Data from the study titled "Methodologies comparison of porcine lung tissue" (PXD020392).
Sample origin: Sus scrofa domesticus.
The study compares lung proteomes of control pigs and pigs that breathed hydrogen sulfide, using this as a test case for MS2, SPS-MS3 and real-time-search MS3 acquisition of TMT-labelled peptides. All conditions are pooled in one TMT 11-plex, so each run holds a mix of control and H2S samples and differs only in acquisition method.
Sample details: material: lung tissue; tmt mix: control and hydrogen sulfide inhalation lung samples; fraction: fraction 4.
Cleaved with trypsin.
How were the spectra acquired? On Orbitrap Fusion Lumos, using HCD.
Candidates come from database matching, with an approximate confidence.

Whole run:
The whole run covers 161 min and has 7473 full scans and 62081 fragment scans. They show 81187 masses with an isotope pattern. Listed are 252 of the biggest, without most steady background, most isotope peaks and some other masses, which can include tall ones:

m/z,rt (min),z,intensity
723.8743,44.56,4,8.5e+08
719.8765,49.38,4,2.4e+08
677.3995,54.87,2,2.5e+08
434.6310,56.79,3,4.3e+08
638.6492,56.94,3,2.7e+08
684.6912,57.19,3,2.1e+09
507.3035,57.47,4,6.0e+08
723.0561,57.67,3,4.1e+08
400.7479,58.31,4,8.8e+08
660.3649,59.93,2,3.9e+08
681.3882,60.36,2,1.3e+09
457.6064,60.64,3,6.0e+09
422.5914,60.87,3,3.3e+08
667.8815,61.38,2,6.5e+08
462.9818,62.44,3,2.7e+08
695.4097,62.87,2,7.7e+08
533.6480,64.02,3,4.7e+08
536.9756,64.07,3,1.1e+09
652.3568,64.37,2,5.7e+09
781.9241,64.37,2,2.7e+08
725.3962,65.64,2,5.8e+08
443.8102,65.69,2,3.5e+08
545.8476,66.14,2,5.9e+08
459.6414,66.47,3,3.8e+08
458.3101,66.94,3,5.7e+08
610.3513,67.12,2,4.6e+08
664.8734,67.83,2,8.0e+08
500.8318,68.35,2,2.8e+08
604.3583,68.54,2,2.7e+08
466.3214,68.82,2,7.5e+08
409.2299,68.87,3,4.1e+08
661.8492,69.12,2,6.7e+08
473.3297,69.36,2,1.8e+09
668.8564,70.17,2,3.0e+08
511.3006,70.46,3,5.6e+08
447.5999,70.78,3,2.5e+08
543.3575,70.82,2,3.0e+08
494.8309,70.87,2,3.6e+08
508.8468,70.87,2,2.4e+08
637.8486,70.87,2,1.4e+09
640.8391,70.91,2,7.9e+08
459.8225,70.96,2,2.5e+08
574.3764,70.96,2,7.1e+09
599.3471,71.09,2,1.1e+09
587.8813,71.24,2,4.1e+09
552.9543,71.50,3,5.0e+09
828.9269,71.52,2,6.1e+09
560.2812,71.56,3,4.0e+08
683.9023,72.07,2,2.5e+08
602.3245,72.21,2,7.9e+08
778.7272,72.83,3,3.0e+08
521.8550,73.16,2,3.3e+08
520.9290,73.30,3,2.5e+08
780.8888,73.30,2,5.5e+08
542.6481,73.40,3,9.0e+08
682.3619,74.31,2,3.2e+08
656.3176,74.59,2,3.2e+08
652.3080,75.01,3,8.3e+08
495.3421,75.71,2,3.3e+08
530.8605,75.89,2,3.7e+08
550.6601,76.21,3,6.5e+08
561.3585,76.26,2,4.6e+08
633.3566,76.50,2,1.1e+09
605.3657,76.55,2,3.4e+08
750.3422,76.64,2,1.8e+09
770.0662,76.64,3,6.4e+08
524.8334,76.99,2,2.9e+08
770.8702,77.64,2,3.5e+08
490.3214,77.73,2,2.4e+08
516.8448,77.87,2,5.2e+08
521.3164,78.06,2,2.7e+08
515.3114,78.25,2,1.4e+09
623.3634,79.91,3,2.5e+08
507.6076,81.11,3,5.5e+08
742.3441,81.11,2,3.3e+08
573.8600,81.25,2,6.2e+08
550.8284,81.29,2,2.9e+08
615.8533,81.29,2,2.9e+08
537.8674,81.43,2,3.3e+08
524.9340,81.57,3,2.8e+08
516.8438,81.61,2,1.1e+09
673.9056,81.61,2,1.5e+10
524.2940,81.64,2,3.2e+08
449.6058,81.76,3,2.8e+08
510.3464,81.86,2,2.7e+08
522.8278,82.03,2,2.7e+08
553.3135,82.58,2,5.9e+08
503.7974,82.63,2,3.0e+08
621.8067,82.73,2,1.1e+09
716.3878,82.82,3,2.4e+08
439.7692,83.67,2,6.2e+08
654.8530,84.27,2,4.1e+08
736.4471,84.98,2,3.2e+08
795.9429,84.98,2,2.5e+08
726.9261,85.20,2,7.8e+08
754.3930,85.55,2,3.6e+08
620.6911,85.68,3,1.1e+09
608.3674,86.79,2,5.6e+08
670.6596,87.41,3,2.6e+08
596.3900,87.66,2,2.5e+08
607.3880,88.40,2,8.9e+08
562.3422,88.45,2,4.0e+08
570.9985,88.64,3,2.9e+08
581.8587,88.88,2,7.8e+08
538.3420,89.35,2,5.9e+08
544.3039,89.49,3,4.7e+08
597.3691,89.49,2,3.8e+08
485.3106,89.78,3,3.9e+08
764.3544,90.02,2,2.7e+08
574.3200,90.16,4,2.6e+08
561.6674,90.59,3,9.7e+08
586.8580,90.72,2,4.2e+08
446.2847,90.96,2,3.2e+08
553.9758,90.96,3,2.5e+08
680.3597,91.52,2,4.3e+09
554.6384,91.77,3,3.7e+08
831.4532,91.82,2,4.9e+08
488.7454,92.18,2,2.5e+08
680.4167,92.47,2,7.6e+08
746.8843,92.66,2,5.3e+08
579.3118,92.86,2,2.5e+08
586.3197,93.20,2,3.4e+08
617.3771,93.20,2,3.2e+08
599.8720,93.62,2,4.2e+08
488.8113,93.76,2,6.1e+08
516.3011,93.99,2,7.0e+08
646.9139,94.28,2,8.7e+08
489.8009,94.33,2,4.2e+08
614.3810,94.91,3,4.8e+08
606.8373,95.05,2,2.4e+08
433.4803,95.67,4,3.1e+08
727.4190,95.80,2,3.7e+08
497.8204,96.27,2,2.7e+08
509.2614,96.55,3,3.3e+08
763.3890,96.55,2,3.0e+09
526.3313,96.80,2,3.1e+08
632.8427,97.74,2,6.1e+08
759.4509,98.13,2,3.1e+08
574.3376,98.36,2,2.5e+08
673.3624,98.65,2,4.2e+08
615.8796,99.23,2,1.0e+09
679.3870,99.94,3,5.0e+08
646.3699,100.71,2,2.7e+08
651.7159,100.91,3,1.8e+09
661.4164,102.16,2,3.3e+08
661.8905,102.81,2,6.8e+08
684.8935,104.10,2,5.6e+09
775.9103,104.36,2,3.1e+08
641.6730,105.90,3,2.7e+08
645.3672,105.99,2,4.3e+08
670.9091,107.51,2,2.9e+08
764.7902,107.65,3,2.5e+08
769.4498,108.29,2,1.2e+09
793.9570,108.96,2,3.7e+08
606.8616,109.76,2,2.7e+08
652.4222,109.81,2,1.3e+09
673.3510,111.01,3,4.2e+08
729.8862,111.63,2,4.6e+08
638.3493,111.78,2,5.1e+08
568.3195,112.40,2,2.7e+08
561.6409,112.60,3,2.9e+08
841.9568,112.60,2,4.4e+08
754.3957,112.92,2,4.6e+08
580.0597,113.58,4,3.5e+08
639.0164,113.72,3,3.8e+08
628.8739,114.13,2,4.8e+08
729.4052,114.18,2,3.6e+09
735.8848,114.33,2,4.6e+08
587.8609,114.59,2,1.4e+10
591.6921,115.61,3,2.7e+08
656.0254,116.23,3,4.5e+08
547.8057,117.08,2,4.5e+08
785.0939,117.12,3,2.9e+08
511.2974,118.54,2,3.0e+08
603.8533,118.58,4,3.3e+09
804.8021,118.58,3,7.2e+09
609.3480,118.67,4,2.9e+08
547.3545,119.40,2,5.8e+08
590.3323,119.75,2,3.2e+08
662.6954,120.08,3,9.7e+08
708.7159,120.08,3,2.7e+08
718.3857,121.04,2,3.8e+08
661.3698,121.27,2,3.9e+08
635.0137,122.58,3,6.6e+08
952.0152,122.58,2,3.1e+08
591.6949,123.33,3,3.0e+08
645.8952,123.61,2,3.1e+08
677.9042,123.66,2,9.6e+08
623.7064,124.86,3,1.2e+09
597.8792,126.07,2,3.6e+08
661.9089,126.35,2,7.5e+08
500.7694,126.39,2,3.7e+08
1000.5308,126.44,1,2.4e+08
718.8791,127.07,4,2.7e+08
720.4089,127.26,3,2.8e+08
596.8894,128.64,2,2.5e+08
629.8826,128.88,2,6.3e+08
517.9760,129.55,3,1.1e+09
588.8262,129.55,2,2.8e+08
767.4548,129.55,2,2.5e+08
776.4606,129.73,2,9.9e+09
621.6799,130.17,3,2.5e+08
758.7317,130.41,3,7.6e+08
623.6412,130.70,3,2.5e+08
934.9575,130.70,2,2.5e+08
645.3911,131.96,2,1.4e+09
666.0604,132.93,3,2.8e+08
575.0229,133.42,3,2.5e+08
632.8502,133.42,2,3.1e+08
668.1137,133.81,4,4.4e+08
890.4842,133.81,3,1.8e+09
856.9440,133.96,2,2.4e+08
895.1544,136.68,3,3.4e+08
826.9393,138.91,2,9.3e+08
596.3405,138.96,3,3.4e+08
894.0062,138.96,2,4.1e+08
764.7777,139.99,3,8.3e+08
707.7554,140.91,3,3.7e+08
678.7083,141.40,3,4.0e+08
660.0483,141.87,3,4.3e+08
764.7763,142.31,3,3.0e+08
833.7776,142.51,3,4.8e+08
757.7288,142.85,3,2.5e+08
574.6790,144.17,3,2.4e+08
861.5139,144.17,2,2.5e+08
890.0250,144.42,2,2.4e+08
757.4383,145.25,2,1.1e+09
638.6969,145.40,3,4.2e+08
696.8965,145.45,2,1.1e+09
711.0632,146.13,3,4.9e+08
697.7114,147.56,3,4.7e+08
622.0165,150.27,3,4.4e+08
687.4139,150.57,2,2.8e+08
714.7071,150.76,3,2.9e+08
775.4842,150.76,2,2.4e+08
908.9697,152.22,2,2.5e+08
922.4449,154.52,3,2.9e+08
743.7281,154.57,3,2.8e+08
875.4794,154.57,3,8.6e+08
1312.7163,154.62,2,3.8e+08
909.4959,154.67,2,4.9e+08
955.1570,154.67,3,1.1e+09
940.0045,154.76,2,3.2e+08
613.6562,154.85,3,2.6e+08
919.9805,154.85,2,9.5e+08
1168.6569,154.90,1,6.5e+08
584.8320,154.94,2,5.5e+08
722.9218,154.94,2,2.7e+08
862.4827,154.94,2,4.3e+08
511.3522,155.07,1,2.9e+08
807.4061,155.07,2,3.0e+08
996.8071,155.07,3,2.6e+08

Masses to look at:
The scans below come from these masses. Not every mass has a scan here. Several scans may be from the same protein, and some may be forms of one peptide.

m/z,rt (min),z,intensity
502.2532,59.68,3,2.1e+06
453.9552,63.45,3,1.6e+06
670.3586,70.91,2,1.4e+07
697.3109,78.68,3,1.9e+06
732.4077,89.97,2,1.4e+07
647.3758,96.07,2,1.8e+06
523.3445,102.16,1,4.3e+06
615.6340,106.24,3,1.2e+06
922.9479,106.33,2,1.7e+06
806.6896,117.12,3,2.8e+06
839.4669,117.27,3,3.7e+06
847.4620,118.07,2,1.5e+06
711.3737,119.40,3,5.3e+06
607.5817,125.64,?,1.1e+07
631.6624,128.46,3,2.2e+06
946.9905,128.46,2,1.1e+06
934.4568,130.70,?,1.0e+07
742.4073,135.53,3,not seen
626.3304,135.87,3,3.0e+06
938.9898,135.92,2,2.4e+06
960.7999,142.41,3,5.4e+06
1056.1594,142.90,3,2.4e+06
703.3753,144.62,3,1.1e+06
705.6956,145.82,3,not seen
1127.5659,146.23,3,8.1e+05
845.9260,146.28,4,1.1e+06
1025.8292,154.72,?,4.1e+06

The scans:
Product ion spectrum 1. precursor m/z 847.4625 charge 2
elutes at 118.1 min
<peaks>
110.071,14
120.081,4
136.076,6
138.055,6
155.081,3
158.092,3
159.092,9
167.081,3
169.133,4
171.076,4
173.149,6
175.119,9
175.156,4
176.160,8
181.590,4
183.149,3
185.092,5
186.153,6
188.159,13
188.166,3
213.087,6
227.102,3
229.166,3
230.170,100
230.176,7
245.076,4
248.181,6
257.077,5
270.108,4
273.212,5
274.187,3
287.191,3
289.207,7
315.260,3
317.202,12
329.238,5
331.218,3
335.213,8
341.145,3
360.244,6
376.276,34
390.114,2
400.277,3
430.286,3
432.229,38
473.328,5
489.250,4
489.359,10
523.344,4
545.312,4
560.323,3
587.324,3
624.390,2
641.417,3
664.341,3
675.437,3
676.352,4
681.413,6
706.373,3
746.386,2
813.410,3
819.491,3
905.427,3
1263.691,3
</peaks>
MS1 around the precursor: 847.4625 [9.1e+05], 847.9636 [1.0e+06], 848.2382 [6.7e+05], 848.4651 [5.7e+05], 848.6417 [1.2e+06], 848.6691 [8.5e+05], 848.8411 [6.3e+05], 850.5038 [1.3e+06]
Explained peaks: {"376.276": "y1", "489.359": "y2", "675.437": "y3", "819.491": "y5", "317.202": "b1", "432.229": "b2", "489.250": "b3", "746.386": "b6", "289.207": "a1", "159.092": "W immonium", "230.170": "tag ion"}
Top candidate: (tmt)-SN(deam)GVSAEGSWLK(tmt) (prob. 99%)
Protein: IQ motif containing GTPase activating protein 2 (IQGAP2, A0A8D2A983)

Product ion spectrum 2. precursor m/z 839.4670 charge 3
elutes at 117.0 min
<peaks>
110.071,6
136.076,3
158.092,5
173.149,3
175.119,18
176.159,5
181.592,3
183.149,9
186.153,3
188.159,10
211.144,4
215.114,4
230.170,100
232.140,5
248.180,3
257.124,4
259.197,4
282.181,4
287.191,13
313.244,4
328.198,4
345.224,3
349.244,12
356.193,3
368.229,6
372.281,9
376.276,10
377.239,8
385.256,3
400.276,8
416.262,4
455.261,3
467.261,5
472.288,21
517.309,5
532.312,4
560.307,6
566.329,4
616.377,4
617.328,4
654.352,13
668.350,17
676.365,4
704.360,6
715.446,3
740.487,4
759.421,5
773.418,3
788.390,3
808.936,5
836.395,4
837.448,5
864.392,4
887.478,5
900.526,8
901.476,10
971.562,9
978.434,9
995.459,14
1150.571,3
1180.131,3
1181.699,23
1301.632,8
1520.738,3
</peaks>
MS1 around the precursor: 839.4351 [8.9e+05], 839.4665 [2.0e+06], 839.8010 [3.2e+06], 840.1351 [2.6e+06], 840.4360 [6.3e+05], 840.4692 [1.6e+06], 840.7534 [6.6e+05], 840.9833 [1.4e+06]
Explained peaks: {"175.119": "y1", "232.140": "y2", "345.224": "y3", "416.262": "y4", "517.309": "y5", "616.377": "y6", "715.446": "y7", "900.526": "y9", "971.562": "y10", "1181.699": "y12", "287.191": "b1", "400.276": "b2", "560.307": "b3", "617.328": "b4", "704.360": "b5", "864.392": "b6", "978.434": "b7", "668.350": "b8(2+)", "773.418": "b10(2+)", "808.936": "b11(2+)", "837.448": "b12(2+)", "901.476": "b13(2+)", "158.092": "y1-NH3", "215.114": "y2-NH3", "328.198": "y3-NH3", "259.197": "a1", "372.281": "a2", "532.312": "a3", "676.365": "a5", "836.395": "a6", "257.124": "int AGQ", "282.181": "int PIA", "356.193": "int AGQV", "467.261": "int PIAGQ", "566.329": "int PIAGQV", "230.170": "tag ion"}
Top candidate: (tmt)-GLC(cam)GSC(cam)NK(tmt)PIAGQVVTALGR (prob. 99%)
Protein: Transforming growth factor beta 1 induced transcript 1 (TGFB1I1, A0A8D0XXP5)

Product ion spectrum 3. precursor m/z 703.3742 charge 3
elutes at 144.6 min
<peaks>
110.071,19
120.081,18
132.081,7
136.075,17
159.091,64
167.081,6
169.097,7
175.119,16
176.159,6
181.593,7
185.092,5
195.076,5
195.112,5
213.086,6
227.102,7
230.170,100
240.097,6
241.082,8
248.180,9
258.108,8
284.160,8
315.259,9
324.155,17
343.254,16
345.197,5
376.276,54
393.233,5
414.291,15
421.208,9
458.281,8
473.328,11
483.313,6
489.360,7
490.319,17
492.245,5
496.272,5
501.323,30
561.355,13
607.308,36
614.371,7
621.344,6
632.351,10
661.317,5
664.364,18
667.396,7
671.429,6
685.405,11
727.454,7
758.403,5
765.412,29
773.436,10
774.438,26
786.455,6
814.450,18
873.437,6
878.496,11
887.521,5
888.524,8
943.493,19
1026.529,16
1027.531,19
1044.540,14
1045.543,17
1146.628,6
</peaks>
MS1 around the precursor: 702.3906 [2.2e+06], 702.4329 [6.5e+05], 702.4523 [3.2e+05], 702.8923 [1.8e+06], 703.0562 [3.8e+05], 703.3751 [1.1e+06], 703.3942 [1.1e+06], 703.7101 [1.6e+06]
Explained peaks: {"376.276": "y1", "490.319": "y2", "561.355": "y3", "664.364": "y4", "765.412": "y5", "878.496": "y6", "343.254": "b1", "414.291": "b2", "501.323": "b3", "685.405": "b5", "814.450": "b6", "943.493": "b7", "1044.540": "b8", "483.313": "b3-H2O", "667.396": "b5-H2O", "1026.529": "b8-H2O", "315.259": "a1", "473.328": "a3", "786.455": "a6", "167.081": "int SP-H2O", "185.092": "int SP", "159.091": "W immonium", "230.170": "tag ion", "1027.531": "b8-H2O M+1", "1045.543": "b8 M+1"}
Top candidate: (tmt)-LASPSEETWITCANK(tmt) (prob. 99%)
Protein: Scavenger receptor cysteine-rich type 1 protein M130 (CD163, Q2VL90)

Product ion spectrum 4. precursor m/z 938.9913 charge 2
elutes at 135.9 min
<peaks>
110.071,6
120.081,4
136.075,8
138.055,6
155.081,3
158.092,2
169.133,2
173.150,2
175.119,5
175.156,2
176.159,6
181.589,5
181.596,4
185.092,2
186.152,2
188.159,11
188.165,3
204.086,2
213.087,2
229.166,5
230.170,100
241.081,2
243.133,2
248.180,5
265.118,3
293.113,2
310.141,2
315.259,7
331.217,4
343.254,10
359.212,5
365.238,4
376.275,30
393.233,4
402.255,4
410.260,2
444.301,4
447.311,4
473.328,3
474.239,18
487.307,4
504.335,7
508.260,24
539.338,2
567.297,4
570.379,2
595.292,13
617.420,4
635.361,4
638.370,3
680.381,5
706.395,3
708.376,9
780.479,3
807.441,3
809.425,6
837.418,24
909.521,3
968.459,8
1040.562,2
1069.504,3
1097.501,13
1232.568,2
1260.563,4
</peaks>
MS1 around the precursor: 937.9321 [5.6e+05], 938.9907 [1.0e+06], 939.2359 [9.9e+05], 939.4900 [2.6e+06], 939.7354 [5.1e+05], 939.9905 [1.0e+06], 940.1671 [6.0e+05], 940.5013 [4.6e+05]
Explained peaks: {"376.275": "y1", "504.335": "y2", "617.420": "y3", "780.479": "y4", "909.521": "y5", "1040.562": "y6", "393.233": "b1", "508.260": "b2", "595.292": "b3", "708.376": "b4", "837.418": "b5", "968.459": "b6", "1097.501": "b7", "1260.563": "b8", "487.307": "y2-NH3", "365.238": "a1", "567.297": "a3", "680.381": "a4", "809.425": "a5", "1069.504": "a7", "1232.568": "a8", "136.075": "Y immonium", "230.170": "tag ion"}
Top candidate: (tmt)-YDSLEMEYLQK(tmt) (prob. 99%)
Protein: Nuclear pore complex protein Nup133 (NUP133, A0A5G2QBV2)

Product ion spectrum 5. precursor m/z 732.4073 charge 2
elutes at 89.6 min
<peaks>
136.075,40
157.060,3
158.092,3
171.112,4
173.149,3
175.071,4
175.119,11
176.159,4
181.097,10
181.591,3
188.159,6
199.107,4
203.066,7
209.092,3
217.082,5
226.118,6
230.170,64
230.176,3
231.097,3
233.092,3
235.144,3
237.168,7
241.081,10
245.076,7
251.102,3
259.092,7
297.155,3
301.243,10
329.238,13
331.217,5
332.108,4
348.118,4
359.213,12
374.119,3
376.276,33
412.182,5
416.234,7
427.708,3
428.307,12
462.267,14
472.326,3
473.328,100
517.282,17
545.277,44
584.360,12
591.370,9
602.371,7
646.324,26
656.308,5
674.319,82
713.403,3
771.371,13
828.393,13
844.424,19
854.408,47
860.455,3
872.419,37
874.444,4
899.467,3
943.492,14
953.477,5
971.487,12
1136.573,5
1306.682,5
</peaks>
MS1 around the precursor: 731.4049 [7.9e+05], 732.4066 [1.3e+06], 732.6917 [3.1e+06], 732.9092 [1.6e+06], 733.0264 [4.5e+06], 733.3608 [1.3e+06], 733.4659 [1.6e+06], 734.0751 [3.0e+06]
Explained peaks: {"175.119": "y1", "462.267": "y4", "329.238": "b1", "428.307": "b2", "591.370": "b3", "158.092": "y1-NH3", "301.243": "a1", "136.075": "Y immonium", "230.170": "tag ion"}
Top candidate: (tmt)-VVYPQADSSLR (prob. 90%)
Protein: Nuclear pore complex protein Nup133 (NUP133, A0A5G2QBV2)
Probable second peptide in the scan: (tmt)-EGEEPTVYSDEEEPK(tmt)/3 at m/z 732.69, with y1 376.276, b2 416.234, y2 473.328, b3 545.277, y3 602.371, b4 674.319, b5 771.371, y5 860.455, b6 872.419, b7 971.487

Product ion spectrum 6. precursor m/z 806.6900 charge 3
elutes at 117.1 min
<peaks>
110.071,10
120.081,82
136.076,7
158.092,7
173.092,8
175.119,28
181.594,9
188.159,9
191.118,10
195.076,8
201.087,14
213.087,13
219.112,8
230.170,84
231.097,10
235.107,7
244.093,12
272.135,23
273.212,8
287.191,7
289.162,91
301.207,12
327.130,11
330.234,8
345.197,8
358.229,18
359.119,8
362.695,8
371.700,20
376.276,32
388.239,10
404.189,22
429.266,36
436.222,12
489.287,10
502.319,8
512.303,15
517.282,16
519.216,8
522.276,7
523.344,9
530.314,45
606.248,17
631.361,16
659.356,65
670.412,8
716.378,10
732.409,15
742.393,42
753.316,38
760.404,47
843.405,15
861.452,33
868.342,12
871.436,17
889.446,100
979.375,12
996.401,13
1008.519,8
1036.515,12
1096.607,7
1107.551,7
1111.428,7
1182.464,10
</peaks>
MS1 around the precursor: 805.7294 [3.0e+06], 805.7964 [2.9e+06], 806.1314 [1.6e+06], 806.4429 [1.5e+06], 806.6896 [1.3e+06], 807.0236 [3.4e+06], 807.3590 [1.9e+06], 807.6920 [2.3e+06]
Explained peaks: {"175.119": "y1", "289.162": "y2", "404.189": "y3", "519.216": "y4", "606.248": "y5", "753.316": "y6", "868.342": "y7", "996.401": "y8", "1111.428": "y9", "1182.464": "y10", "287.191": "b1", "358.229": "b2", "429.266": "b3", "530.314": "b4", "659.356": "b5", "760.404": "b6", "889.446": "b7", "1036.515": "b8", "1107.551": "b9", "158.092": "y1-NH3", "272.135": "y2-NH3", "979.375": "y8-NH3", "512.303": "b4-H2O", "742.393": "b6-H2O", "871.436": "b7-H2O", "330.234": "a2", "502.319": "a4", "631.361": "a5", "732.409": "a6", "861.452": "a7", "1008.519": "a8", "173.092": "int AT", "191.118": "int FA-CO", "201.087": "int AE", "213.087": "int TE-H2O", "219.112": "int FA", "231.097": "int TE", "235.107": "int FS", "244.093": "int DQ", "359.119": "int DQD", "120.081": "F immonium", "230.170": "tag ion"}
Top candidate: (tmt)-GAATETEFAEADQDFSDDNR (prob. 99%)
Protein: Phospholipid-transporting ATPase (A0A480MHD0)

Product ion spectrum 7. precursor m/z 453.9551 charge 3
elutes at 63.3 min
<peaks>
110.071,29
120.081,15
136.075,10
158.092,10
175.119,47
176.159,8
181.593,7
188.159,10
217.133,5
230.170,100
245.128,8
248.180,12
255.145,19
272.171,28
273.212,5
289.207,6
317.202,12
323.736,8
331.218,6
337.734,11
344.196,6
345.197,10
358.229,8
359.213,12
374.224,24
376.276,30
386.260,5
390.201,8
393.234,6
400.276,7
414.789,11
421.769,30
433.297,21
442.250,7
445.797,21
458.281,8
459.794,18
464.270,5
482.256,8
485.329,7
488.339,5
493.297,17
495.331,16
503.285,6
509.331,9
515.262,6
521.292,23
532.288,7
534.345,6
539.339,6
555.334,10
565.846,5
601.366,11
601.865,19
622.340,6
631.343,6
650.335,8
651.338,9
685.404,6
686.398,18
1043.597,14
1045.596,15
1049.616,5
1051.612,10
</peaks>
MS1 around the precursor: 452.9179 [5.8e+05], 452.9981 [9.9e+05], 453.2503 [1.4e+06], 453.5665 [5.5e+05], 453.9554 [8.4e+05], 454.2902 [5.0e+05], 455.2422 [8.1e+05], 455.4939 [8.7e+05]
Explained peaks: {"175.119": "y1", "272.171": "y2", "686.398": "y6", "317.202": "b1", "337.734": "b2(2+)", "386.260": "b3(2+)", "459.794": "b4(2+)", "509.331": "b5(2+)", "158.092": "y1-NH3", "255.145": "y2-NH3", "289.207": "a1", "344.196": "int PFV", "120.081": "F immonium", "230.170": "tag ion"}
Top candidate: (tmt)-SK(tmt)PFVAPR (prob. 99%)
Protein: HEAT repeat containing 5B (HEATR5B, A0A0B8RZI2)

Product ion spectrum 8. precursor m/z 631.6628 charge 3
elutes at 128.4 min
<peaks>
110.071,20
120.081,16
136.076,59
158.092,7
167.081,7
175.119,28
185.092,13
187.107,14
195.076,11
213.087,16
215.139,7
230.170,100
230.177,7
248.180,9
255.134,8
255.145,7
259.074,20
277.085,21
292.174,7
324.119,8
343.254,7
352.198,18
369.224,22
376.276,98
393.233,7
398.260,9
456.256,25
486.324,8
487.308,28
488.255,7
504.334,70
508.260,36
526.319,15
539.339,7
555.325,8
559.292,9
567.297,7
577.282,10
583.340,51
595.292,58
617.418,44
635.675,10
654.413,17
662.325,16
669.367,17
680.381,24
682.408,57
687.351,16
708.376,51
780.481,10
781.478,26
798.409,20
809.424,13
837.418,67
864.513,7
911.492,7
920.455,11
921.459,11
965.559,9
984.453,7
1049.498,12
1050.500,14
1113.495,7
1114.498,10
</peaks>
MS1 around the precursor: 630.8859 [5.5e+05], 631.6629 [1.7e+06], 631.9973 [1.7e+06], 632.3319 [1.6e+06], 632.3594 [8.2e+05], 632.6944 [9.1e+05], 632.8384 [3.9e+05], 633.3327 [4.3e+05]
Compared with scan 4, this peptide measures about 16.00 Da heavier. The peaks in common include that scan's b2, b3, b4, b5, y1, y2, y3 and y4. Shifted by that mass: scan 4's b6 to 984.453, b7 to 1113.495.
Explained peaks: {"376.276": "y1", "504.334": "y2", "617.418": "y3", "780.481": "y4", "393.233": "b1", "508.260": "b2", "595.292": "b3", "708.376": "b4", "837.418": "b5", "984.453": "b6", "1113.495": "b7", "486.324": "y2-H2O", "487.308": "y2-NH3", "577.282": "b3-H2O", "920.455": "b6-CH4SO", "1049.498": "b7-CH4SO", "567.297": "a3", "680.381": "a4", "809.424": "a5", "259.074": "int EM(ox)-H2O", "277.085": "int EM(ox)", "136.076": "Y immonium", "230.170": "tag ion", "921.459": "b6-CH4SO M+1", "1050.500": "b7-CH4SO M+1", "1114.498": "b7 M+1"}
Top candidate: (tmt)-YDSLEM(ox)EYLQK(tmt) (prob. 99%)
Protein: Nuclear pore complex protein Nup133 (NUP133, A0A5G2QBV2)

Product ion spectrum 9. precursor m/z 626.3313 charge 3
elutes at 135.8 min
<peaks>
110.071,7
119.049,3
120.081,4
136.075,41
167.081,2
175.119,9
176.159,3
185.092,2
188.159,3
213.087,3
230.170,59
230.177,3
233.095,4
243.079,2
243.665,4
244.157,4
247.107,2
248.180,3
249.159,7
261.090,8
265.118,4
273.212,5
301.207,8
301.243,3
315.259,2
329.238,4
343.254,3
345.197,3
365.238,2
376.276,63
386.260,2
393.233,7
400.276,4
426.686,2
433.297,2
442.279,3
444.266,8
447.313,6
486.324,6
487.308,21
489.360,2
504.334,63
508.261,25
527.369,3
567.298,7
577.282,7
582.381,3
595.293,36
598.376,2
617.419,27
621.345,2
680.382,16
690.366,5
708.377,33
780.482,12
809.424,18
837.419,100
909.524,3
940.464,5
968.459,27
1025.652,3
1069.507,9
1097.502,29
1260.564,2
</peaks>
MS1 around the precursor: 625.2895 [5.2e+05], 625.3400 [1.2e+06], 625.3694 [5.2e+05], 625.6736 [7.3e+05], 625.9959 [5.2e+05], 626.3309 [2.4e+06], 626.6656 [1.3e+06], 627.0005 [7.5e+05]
The same neutral mass as scan 4, at another charge and at about the same time. The peaks in common include scan 4's b6, b7, b8, y1, y2, y3, y4 and y5.
Explained peaks: {"376.276": "y1", "504.334": "y2", "617.419": "y3", "780.482": "y4", "909.524": "y5", "393.233": "b1", "508.261": "b2", "595.293": "b3", "708.377": "b4", "837.419": "b5", "968.459": "b6", "1097.502": "b7", "1260.564": "b8", "486.324": "y2-H2O", "487.308": "y2-NH3", "244.157": "y2-NH3(2+)", "577.282": "b3-H2O", "690.366": "b4-H2O", "365.238": "a1", "567.298": "a3", "680.382": "a4", "809.424": "a5", "940.464": "a6", "1069.507": "a7", "233.095": "int EM-CO", "243.079": "int EM-H2O", "261.090": "int EM", "136.075": "Y immonium", "230.170": "tag ion"}
Top candidate: (tmt)-YDSLEMEYLQK(tmt) (prob. 99%)
Protein: Nuclear pore complex protein Nup133 (NUP133, A0A5G2QBV2)

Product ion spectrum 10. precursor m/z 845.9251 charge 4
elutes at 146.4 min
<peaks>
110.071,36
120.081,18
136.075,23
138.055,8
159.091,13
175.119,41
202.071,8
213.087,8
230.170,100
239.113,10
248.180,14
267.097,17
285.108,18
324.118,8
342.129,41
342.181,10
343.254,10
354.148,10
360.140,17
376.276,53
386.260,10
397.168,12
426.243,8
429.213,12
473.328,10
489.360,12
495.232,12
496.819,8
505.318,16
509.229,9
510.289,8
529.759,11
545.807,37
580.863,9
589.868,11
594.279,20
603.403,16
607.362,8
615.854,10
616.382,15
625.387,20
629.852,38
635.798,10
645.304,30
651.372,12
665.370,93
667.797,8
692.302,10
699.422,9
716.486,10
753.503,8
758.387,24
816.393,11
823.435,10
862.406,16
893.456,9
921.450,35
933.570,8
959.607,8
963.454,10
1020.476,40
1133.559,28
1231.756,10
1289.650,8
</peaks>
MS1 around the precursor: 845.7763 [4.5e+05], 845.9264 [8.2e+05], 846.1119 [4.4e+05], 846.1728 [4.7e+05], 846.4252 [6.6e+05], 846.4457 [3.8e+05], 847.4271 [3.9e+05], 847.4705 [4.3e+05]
Explained peaks: {"175.119": "y1", "692.302": "y5", "862.406": "y7", "963.454": "y8", "1020.476": "y9", "1133.559": "y10", "1289.650": "y12", "397.168": "b1", "426.243": "b3(2+)", "510.289": "b5(2+)", "545.807": "b6(2+)", "629.852": "b8(2+)", "665.370": "b9(2+)", "753.503": "b3-H3PO4", "496.819": "b6-H3PO4(2+)", "580.863": "b8-H3PO4(2+)", "1231.756": "b9-H3PO4", "616.382": "b9-H3PO4(2+)", "342.181": "int PPF", "429.213": "int PPFS", "120.081": "F immonium", "230.170": "tag ion"}
Top candidate: (tmt)-S(ph)PK(tmt)PAAPAAPPFSSSC(cam)GVLGTGLC(cam)ELDR (prob. 90%)
Protein: Transforming growth factor beta 1 induced transcript 1 (TGFB1I1, A0A8D0XXP5)

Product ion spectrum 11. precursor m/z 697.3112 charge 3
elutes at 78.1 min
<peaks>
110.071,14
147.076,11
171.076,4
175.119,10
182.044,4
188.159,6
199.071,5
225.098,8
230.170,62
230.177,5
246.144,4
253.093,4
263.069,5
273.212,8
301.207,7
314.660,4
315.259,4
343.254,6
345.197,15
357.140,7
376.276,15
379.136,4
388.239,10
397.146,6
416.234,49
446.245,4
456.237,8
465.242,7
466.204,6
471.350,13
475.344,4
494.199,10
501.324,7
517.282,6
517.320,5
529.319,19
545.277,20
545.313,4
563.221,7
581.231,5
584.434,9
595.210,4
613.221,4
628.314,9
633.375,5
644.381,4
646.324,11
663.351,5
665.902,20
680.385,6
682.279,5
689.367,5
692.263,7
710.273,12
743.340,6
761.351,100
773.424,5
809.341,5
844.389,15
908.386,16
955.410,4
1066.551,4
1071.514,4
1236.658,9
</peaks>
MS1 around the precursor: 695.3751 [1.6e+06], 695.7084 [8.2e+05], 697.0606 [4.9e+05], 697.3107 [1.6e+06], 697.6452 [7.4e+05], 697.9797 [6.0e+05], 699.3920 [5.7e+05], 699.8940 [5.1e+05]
Explained peaks: {"147.076": "y1", "246.144": "y2", "955.410": "y9", "301.207": "b1", "416.234": "b2", "545.277": "b3", "646.324": "b4", "761.351": "b5", "908.386": "b6", "628.314": "b4-H2O", "743.340": "b5-H2O", "844.389": "b6-CH4SO", "1071.514": "b8-CH4SO", "273.212": "a1", "388.239": "a2", "517.282": "a3", "225.098": "int HS", "253.093": "int DH", "263.069": "int DM(ox)", "357.140": "int PSGD", "397.146": "int SGDH", "494.199": "int PSGDH", "581.231": "int PSGDHS", "110.071": "H immonium", "230.170": "tag ion"}
Top candidate: (tmt)-ADETDM(ox)LNPSGDHSEVQ (prob. 99%)
Protein: Scavenger receptor cysteine-rich type 1 protein M130 (CD163, Q2VL90)

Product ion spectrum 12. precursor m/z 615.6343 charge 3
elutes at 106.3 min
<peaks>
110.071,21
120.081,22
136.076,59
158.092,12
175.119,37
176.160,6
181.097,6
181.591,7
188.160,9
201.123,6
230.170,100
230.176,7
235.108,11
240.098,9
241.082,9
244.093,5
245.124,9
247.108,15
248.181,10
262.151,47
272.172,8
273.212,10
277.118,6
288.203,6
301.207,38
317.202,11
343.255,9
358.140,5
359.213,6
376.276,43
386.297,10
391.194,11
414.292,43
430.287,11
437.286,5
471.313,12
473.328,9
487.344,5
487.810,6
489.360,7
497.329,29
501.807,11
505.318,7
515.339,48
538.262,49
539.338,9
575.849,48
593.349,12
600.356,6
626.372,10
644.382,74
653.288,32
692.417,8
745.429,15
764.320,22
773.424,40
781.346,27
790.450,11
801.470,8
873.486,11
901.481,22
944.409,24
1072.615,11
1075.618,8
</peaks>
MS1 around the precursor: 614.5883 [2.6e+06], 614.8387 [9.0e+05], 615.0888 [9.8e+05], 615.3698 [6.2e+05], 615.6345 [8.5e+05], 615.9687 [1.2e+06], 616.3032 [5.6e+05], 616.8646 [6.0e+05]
Explained peaks: {"175.119": "y1", "262.151": "y2", "391.194": "y3", "538.262": "y4", "653.288": "y5", "781.346": "y6", "944.409": "y7", "301.207": "b1", "414.292": "b2", "515.339": "b3", "644.382": "b4", "773.424": "b5", "901.481": "b6", "158.092": "y1-NH3", "245.124": "y2-NH3", "764.320": "y6-NH3", "497.329": "b3-H2O", "626.372": "b4-H2O", "273.212": "a1", "386.297": "a2", "487.344": "a3", "745.429": "a5", "873.486": "a6", "244.093": "int QD", "277.118": "int FE", "120.081": "F immonium", "136.076": "Y immonium", "230.170": "tag ion"}
Top candidate: (tmt)-ALTEEQYQDFESR (prob. 99%)
Protein: Phospholipid-transporting ATPase (A0A480MHD0)

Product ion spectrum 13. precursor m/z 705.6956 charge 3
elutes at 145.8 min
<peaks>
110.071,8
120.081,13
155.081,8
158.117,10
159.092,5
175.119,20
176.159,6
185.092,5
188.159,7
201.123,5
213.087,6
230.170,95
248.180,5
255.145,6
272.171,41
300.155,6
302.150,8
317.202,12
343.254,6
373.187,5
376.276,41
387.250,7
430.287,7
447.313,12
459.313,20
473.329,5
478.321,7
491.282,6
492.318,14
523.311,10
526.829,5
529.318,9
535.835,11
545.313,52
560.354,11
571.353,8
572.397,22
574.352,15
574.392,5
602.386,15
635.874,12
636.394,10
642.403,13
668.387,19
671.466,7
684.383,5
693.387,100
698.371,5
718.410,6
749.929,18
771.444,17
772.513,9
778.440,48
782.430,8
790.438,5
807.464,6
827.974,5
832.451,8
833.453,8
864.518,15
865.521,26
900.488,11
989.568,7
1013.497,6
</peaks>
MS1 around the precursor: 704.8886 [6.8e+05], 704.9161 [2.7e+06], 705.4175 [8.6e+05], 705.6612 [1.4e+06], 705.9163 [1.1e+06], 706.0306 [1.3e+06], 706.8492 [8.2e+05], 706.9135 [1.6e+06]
Explained peaks: {"175.119": "y1", "668.387": "y5", "782.430": "y6", "1013.497": "y8", "343.254": "b1", "529.318": "b3", "642.403": "b4", "771.444": "b5", "900.488": "b6", "159.092": "W immonium", "230.170": "tag ion"}
Top candidate: (tmt)-LEGLEETTC(cam)ANPPWLR (prob. 90%)
Protein: CD180 antigen (CD180, Q7YRL4)

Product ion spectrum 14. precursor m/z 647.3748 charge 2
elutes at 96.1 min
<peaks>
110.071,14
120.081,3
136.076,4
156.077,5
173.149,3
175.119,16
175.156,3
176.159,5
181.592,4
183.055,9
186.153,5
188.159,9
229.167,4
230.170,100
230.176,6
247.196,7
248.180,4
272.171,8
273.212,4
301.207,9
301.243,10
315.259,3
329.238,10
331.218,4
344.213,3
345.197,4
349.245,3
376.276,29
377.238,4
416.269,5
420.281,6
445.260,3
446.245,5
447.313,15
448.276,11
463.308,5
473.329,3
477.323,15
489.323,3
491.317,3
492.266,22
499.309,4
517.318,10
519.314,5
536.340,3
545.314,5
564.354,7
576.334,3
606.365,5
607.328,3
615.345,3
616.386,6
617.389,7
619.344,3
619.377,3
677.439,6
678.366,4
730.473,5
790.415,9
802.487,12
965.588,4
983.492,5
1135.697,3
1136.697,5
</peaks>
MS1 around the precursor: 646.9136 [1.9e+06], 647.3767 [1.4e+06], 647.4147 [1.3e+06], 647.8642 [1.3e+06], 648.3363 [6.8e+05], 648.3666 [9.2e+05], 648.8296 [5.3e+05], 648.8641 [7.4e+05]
Explained peaks: {"376.276": "y1", "477.323": "y2", "606.365": "y3", "802.487": "y5", "377.238": "b1", "492.266": "b2", "344.213": "y4-H2O(2+)", "349.245": "a1", "120.081": "F immonium", "230.170": "tag ion"}
Top candidate: (tmt)-FDPVETK(tmt) (prob. 99%)
Protein: Endoplasmic reticulum oxidoreductase 1 beta (ERO1B, F1RGY8)

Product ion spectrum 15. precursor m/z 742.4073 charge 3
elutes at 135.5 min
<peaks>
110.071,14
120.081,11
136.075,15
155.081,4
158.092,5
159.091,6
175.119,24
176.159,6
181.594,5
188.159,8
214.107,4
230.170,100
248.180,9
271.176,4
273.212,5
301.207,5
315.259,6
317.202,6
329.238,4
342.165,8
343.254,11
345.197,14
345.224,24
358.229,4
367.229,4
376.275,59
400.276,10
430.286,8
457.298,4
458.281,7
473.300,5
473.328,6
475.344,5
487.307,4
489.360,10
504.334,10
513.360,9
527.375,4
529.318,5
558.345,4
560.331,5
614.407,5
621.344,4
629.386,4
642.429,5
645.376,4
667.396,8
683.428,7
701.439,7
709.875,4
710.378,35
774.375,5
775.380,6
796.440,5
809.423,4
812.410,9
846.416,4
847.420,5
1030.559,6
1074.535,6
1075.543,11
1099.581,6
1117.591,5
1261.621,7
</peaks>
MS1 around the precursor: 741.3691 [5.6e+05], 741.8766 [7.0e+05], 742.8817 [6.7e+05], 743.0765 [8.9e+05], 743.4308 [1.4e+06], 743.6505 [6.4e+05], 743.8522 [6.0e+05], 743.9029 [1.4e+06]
Explained peaks: {"376.275": "y1", "504.334": "y2", "667.396": "y3", "796.440": "y4", "301.207": "b1", "400.276": "b2", "513.360": "b3", "614.407": "b4", "701.439": "b5", "1030.559": "b8", "1117.591": "b9", "487.307": "y2-NH3", "683.428": "b5-H2O", "1099.581": "b9-H2O", "273.212": "a1", "136.075": "Y immonium", "230.170": "tag ion"}
Top candidate: (tmt)-AVLTSVDDSLAQEYQK(tmt) (prob. 99%)
Protein: IQ motif containing GTPase activating protein 2 (IQGAP2, A0A8D2A983)

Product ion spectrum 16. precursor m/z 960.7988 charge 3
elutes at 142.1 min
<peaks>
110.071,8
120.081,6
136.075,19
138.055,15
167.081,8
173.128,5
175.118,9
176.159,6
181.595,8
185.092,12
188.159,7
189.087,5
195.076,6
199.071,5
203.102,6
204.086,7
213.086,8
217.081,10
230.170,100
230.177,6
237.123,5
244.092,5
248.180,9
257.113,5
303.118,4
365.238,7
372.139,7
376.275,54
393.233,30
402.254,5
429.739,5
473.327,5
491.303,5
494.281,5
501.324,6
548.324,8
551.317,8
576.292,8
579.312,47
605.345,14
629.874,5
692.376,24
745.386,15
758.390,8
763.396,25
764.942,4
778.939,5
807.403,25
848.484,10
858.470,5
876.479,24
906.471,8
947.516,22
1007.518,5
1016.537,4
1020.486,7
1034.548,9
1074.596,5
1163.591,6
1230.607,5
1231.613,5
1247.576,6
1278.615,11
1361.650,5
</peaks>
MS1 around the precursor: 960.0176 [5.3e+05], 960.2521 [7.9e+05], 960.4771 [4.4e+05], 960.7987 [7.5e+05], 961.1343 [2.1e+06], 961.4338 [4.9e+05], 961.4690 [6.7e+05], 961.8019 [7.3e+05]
Explained peaks: {"376.275": "y1", "491.303": "y2", "548.324": "y3", "605.345": "y4", "692.376": "y5", "807.403": "y6", "906.471": "y7", "1007.518": "y8", "393.233": "b1", "579.312": "b2", "763.396": "b4", "876.479": "b5", "947.516": "b6", "1034.548": "b7", "1163.591": "b8", "1278.615": "b9", "745.386": "b4-H2O", "858.470": "b5-H2O", "1016.537": "b7-H2O", "1361.650": "b10-H2O", "365.238": "a1", "551.317": "a2", "848.484": "a5", "167.081": "int PS-H2O", "185.092": "int PS", "189.087": "int SE-CO", "199.071": "int SE-H2O", "203.102": "int TT", "217.081": "int SE", "136.075": "Y immonium", "230.170": "tag ion"}
Top candidate: (tmt)-YWPSLASEDTYTETTVDSGGDK(tmt) (prob. 99%)
Protein: Nuclear pore complex protein Nup133 (NUP133, A0A5G2QBV2)

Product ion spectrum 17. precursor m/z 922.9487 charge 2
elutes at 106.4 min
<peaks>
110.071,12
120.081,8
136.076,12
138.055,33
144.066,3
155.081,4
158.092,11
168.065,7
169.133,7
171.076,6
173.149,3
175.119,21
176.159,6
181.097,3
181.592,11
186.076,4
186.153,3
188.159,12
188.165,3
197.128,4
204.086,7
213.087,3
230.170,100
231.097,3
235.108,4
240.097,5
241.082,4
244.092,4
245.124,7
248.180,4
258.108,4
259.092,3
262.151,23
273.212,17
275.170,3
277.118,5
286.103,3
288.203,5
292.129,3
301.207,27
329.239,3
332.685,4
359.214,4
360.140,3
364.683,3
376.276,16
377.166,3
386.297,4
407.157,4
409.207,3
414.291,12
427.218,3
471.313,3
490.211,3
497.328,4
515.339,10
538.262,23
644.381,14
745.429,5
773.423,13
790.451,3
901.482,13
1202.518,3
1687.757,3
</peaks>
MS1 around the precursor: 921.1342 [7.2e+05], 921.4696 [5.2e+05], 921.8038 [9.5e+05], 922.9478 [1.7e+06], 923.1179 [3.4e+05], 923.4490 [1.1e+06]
Same neutral mass as scan 12, in a different charge state and at about the same time. The peaks in common include scan 12's b2, b3, b4, b5, b6, y1, y2 and y4.
Explained peaks: {"175.119": "y1", "262.151": "y2", "538.262": "y4", "301.207": "b1", "414.291": "b2", "515.339": "b3", "644.381": "b4", "773.423": "b5", "901.482": "b6", "158.092": "y1-NH3", "245.124": "y2-NH3", "497.328": "b3-H2O", "273.212": "a1", "386.297": "a2", "745.429": "a5", "360.140": "int TEE", "407.157": "int YQD", "120.081": "F immonium", "136.076": "Y immonium", "230.170": "tag ion"}
Top candidate: (tmt)-ALTEEQYQDFESR (prob. 99%)
Protein: Phospholipid-transporting ATPase (A0A480MHD0)

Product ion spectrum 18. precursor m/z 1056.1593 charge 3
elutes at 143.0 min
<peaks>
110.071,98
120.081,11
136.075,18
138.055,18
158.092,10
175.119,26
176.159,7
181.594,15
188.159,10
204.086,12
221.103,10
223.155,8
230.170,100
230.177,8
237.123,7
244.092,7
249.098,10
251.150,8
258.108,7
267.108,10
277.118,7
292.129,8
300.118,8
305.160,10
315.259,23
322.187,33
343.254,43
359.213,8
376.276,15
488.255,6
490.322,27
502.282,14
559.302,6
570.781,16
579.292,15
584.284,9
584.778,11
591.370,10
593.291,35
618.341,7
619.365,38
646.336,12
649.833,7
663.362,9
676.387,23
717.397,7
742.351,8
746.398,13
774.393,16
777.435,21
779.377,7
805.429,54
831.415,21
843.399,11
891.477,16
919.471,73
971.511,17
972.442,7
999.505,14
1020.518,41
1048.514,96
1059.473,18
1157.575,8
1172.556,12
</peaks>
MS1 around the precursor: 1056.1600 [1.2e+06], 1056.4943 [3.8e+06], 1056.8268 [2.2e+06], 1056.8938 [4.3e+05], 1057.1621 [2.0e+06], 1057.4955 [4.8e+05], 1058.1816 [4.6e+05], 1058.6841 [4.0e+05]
Explained peaks: {"175.119": "y1", "322.187": "y2", "579.292": "y4", "742.351": "y5", "843.399": "y6", "972.442": "y7", "1059.473": "y8", "1172.556": "y9", "343.254": "b1", "490.322": "b2", "619.365": "b3", "676.387": "b4", "805.429": "b5", "919.471": "b6", "1048.514": "b7", "593.291": "b8(2+)", "649.833": "b9(2+)", "158.092": "y1-NH3", "305.160": "y2-NH3", "584.284": "b8-H2O(2+)", "584.778": "b8-NH3(2+)", "315.259": "a1", "591.370": "a3", "777.435": "a5", "891.477": "a6", "1020.518": "a7", "223.155": "int HL-CO", "244.092": "int EN", "249.098": "int EH-H2O", "251.150": "int HL", "258.108": "int QE", "267.108": "int EH", "277.118": "int FE", "292.129": "int YQ", "110.071": "H immonium", "120.081": "F immonium", "136.075": "Y immonium", "230.170": "tag ion"}
Top candidate: (tmt)-LFEGENEHLASM(ox)NNYLSETYQEFR (prob. 99%)
Protein: IQ motif containing GTPase activating protein 2 (IQGAP2, A0A8D2A983)

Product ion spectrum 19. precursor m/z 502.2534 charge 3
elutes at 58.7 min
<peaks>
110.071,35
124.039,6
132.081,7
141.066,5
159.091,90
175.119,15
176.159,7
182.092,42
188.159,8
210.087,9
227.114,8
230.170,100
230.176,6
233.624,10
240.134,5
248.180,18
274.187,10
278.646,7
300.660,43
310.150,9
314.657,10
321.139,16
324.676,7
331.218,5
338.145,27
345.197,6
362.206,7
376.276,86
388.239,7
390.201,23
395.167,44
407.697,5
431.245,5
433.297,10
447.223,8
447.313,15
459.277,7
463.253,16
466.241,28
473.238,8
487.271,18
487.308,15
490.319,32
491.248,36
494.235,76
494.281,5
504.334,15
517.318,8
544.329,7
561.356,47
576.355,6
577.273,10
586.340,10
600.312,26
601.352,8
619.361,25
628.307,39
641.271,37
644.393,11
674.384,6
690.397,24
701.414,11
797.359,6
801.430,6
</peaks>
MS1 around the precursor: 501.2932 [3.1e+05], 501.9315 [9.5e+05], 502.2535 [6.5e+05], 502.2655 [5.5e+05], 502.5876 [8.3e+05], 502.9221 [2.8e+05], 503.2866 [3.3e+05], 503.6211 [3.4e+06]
Explained peaks: no assignments
Top candidate: unidentified

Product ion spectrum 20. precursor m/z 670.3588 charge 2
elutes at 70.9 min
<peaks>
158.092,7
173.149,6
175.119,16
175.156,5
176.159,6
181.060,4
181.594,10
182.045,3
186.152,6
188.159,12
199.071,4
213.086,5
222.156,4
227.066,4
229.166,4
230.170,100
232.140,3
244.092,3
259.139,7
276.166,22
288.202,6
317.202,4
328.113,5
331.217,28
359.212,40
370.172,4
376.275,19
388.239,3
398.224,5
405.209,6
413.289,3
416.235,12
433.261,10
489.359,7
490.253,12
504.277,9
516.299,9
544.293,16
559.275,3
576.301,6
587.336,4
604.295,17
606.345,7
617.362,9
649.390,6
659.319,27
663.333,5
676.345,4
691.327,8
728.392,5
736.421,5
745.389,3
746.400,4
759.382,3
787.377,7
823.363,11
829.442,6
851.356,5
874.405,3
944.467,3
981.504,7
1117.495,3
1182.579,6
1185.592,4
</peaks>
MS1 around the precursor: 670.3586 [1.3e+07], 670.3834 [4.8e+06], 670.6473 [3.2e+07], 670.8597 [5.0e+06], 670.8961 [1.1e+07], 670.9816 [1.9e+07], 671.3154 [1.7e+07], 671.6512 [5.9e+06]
Explained peaks: {"376.275": "y1", "489.359": "y2", "649.390": "y3", "736.421": "y4", "981.504": "y6", "359.212": "b1", "490.253": "b2", "604.295": "b3", "691.327": "b4", "851.356": "b5", "331.217": "a1", "576.301": "a3", "663.333": "a4", "823.363": "a5", "230.170": "tag ion"}
Top candidate: (tmt)-EMNSC(cam)LK(tmt) (prob. 99%)
Protein: Scavenger receptor cysteine-rich type 1 protein M130 (CD163, Q2VL90)
Probable second peptide in the scan: (tmt)-EGQDQSQDM(ox)ELVETR/3 at m/z 670.65, with y1 175.119, y2 276.166, y3 405.209, b2 416.235, y4 504.277, b3 544.293, y5 617.362, b4 659.319, y6 746.400, b5 787.377, b6 874.405, b8 1117.495

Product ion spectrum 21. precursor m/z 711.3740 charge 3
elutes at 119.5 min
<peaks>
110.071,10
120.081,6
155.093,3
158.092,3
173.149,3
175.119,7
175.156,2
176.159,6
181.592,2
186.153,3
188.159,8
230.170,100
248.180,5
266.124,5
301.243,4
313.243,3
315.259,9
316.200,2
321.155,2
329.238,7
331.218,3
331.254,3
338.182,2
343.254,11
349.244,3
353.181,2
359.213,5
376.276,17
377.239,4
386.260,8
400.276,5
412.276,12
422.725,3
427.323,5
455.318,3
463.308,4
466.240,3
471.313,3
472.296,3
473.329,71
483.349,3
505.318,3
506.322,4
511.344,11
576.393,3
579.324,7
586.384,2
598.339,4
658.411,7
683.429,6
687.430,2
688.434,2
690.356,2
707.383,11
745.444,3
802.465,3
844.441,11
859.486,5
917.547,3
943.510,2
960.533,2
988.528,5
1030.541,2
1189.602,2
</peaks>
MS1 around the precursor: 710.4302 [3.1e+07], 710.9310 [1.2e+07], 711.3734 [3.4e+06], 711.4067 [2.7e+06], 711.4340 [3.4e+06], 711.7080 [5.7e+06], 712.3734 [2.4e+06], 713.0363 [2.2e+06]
Explained peaks: {"175.119": "y1", "338.182": "y2", "466.240": "y3", "579.324": "y4", "707.383": "y5", "844.441": "y6", "422.725": "y6(2+)", "943.510": "y7", "1030.541": "y8", "343.254": "b1", "412.276": "b2", "511.344": "b3", "658.411": "b4", "745.444": "b5", "802.465": "b6", "859.486": "b7", "988.528": "b8", "1189.602": "b10", "158.092": "y1-NH3", "321.155": "y2-NH3", "690.356": "y5-NH3", "315.259": "a1", "483.349": "a3", "960.533": "a8", "110.071": "H immonium", "120.081": "F immonium", "230.170": "tag ion"}
Top candidate: (tmt)-LS(-h2o)VFSGGENSVHQIQYR (prob. 90%)
Protein: Scavenger receptor cysteine-rich type 1 protein M130 (CD163, Q2VL90)

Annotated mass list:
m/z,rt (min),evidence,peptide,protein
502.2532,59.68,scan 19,unknown,-
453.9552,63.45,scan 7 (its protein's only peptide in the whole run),(tmt)-SK(tmt)PFVAPR,HEATR5B (rests on one peptide)
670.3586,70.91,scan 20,(tmt)-EMNSC(cam)LK(tmt),CD163
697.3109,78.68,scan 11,(tmt)-ADETDM(ox)LNPSGDHSEVQ,CD163
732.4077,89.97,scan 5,(tmt)-VVYPQADSSLR,NUP133
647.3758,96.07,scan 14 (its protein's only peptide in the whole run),(tmt)-FDPVETK(tmt),ERO1B (rests on one peptide)
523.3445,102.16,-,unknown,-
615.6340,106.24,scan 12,(tmt)-ALTEEQYQDFESR,Phospholipid-transporting ATPase (A0A480MHD0)
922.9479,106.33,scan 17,(tmt)-ALTEEQYQDFESR,Phospholipid-transporting ATPase (A0A480MHD0)
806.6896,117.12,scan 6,(tmt)-GAATETEFAEADQDFSDDNR,Phospholipid-transporting ATPase (A0A480MHD0)
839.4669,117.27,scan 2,(tmt)-GLC(cam)GSC(cam)NK(tmt)PIAGQVVTALGR,TGFB1I1
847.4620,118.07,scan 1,(tmt)-SN(deam)GVSAEGSWLK(tmt),IQGAP2
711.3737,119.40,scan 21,(tmt)-LS(-h2o)VFSGGENSVHQIQYR,CD163
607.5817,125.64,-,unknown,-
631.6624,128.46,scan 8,(tmt)-YDSLEM(ox)EYLQK(tmt),NUP133
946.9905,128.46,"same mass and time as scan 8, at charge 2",(tmt)-YDSLEM(ox)EYLQK(tmt),NUP133
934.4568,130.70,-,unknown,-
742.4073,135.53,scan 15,(tmt)-AVLTSVDDSLAQEYQK(tmt),IQGAP2
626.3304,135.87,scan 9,(tmt)-YDSLEMEYLQK(tmt),NUP133
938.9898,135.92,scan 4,(tmt)-YDSLEMEYLQK(tmt),NUP133
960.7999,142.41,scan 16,(tmt)-YWPSLASEDTYTETTVDSGGDK(tmt),NUP133
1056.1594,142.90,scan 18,(tmt)-LFEGENEHLASM(ox)NNYLSETYQEFR,IQGAP2
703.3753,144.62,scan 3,(tmt)-LASPSEETWITCANK(tmt),CD163
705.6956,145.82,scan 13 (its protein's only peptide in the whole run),(tmt)-LEGLEETTC(cam)ANPPWLR,CD180 (rests on one peptide)
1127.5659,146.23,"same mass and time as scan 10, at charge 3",(tmt)-S(ph)PK(tmt)PAAPAAPPFSSSC(cam)GVLGTGLC(cam)ELDR,TGFB1I1
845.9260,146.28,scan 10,(tmt)-S(ph)PK(tmt)PAAPAAPPFSSSC(cam)GVLGTGLC(cam)ELDR,TGFB1I1
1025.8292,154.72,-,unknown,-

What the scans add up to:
- Scans 1, 15 and 18: 3 peptides of IQ motif containing GTPase activating protein 2 (IQGAP2, A0A8D2A983). These scans cover residues 242-257, 591-602 and 1153-1176 of its 1575 residues.
- Scans 2 and 10: 2 peptides of Transforming growth factor beta 1 induced transcript 1 (TGFB1I1, A0A8D0XXP5). These scans cover residues 63-90 and 221-240 of its 536 residues.
- Scans 3, 11, 20 and 21: 4 peptides of Scavenger receptor cysteine-rich type 1 protein M130 (CD163, Q2VL90). These scans cover residues 913-927 and 1075-1115 of its 1115 residues.
- Scans 4, 5, 8, 9 and 16: 3 peptides of Nuclear pore complex protein Nup133 (NUP133, A0A5G2QBV2). These scans cover residues 186-207, 797-807 and 841-851 of its 1165 residues.
- Scans 6, 12 and 17: 2 peptides of Phospholipid-transporting ATPase (A0A480MHD0). These scans cover residues 562-581 and 693-705 of its 1140 residues.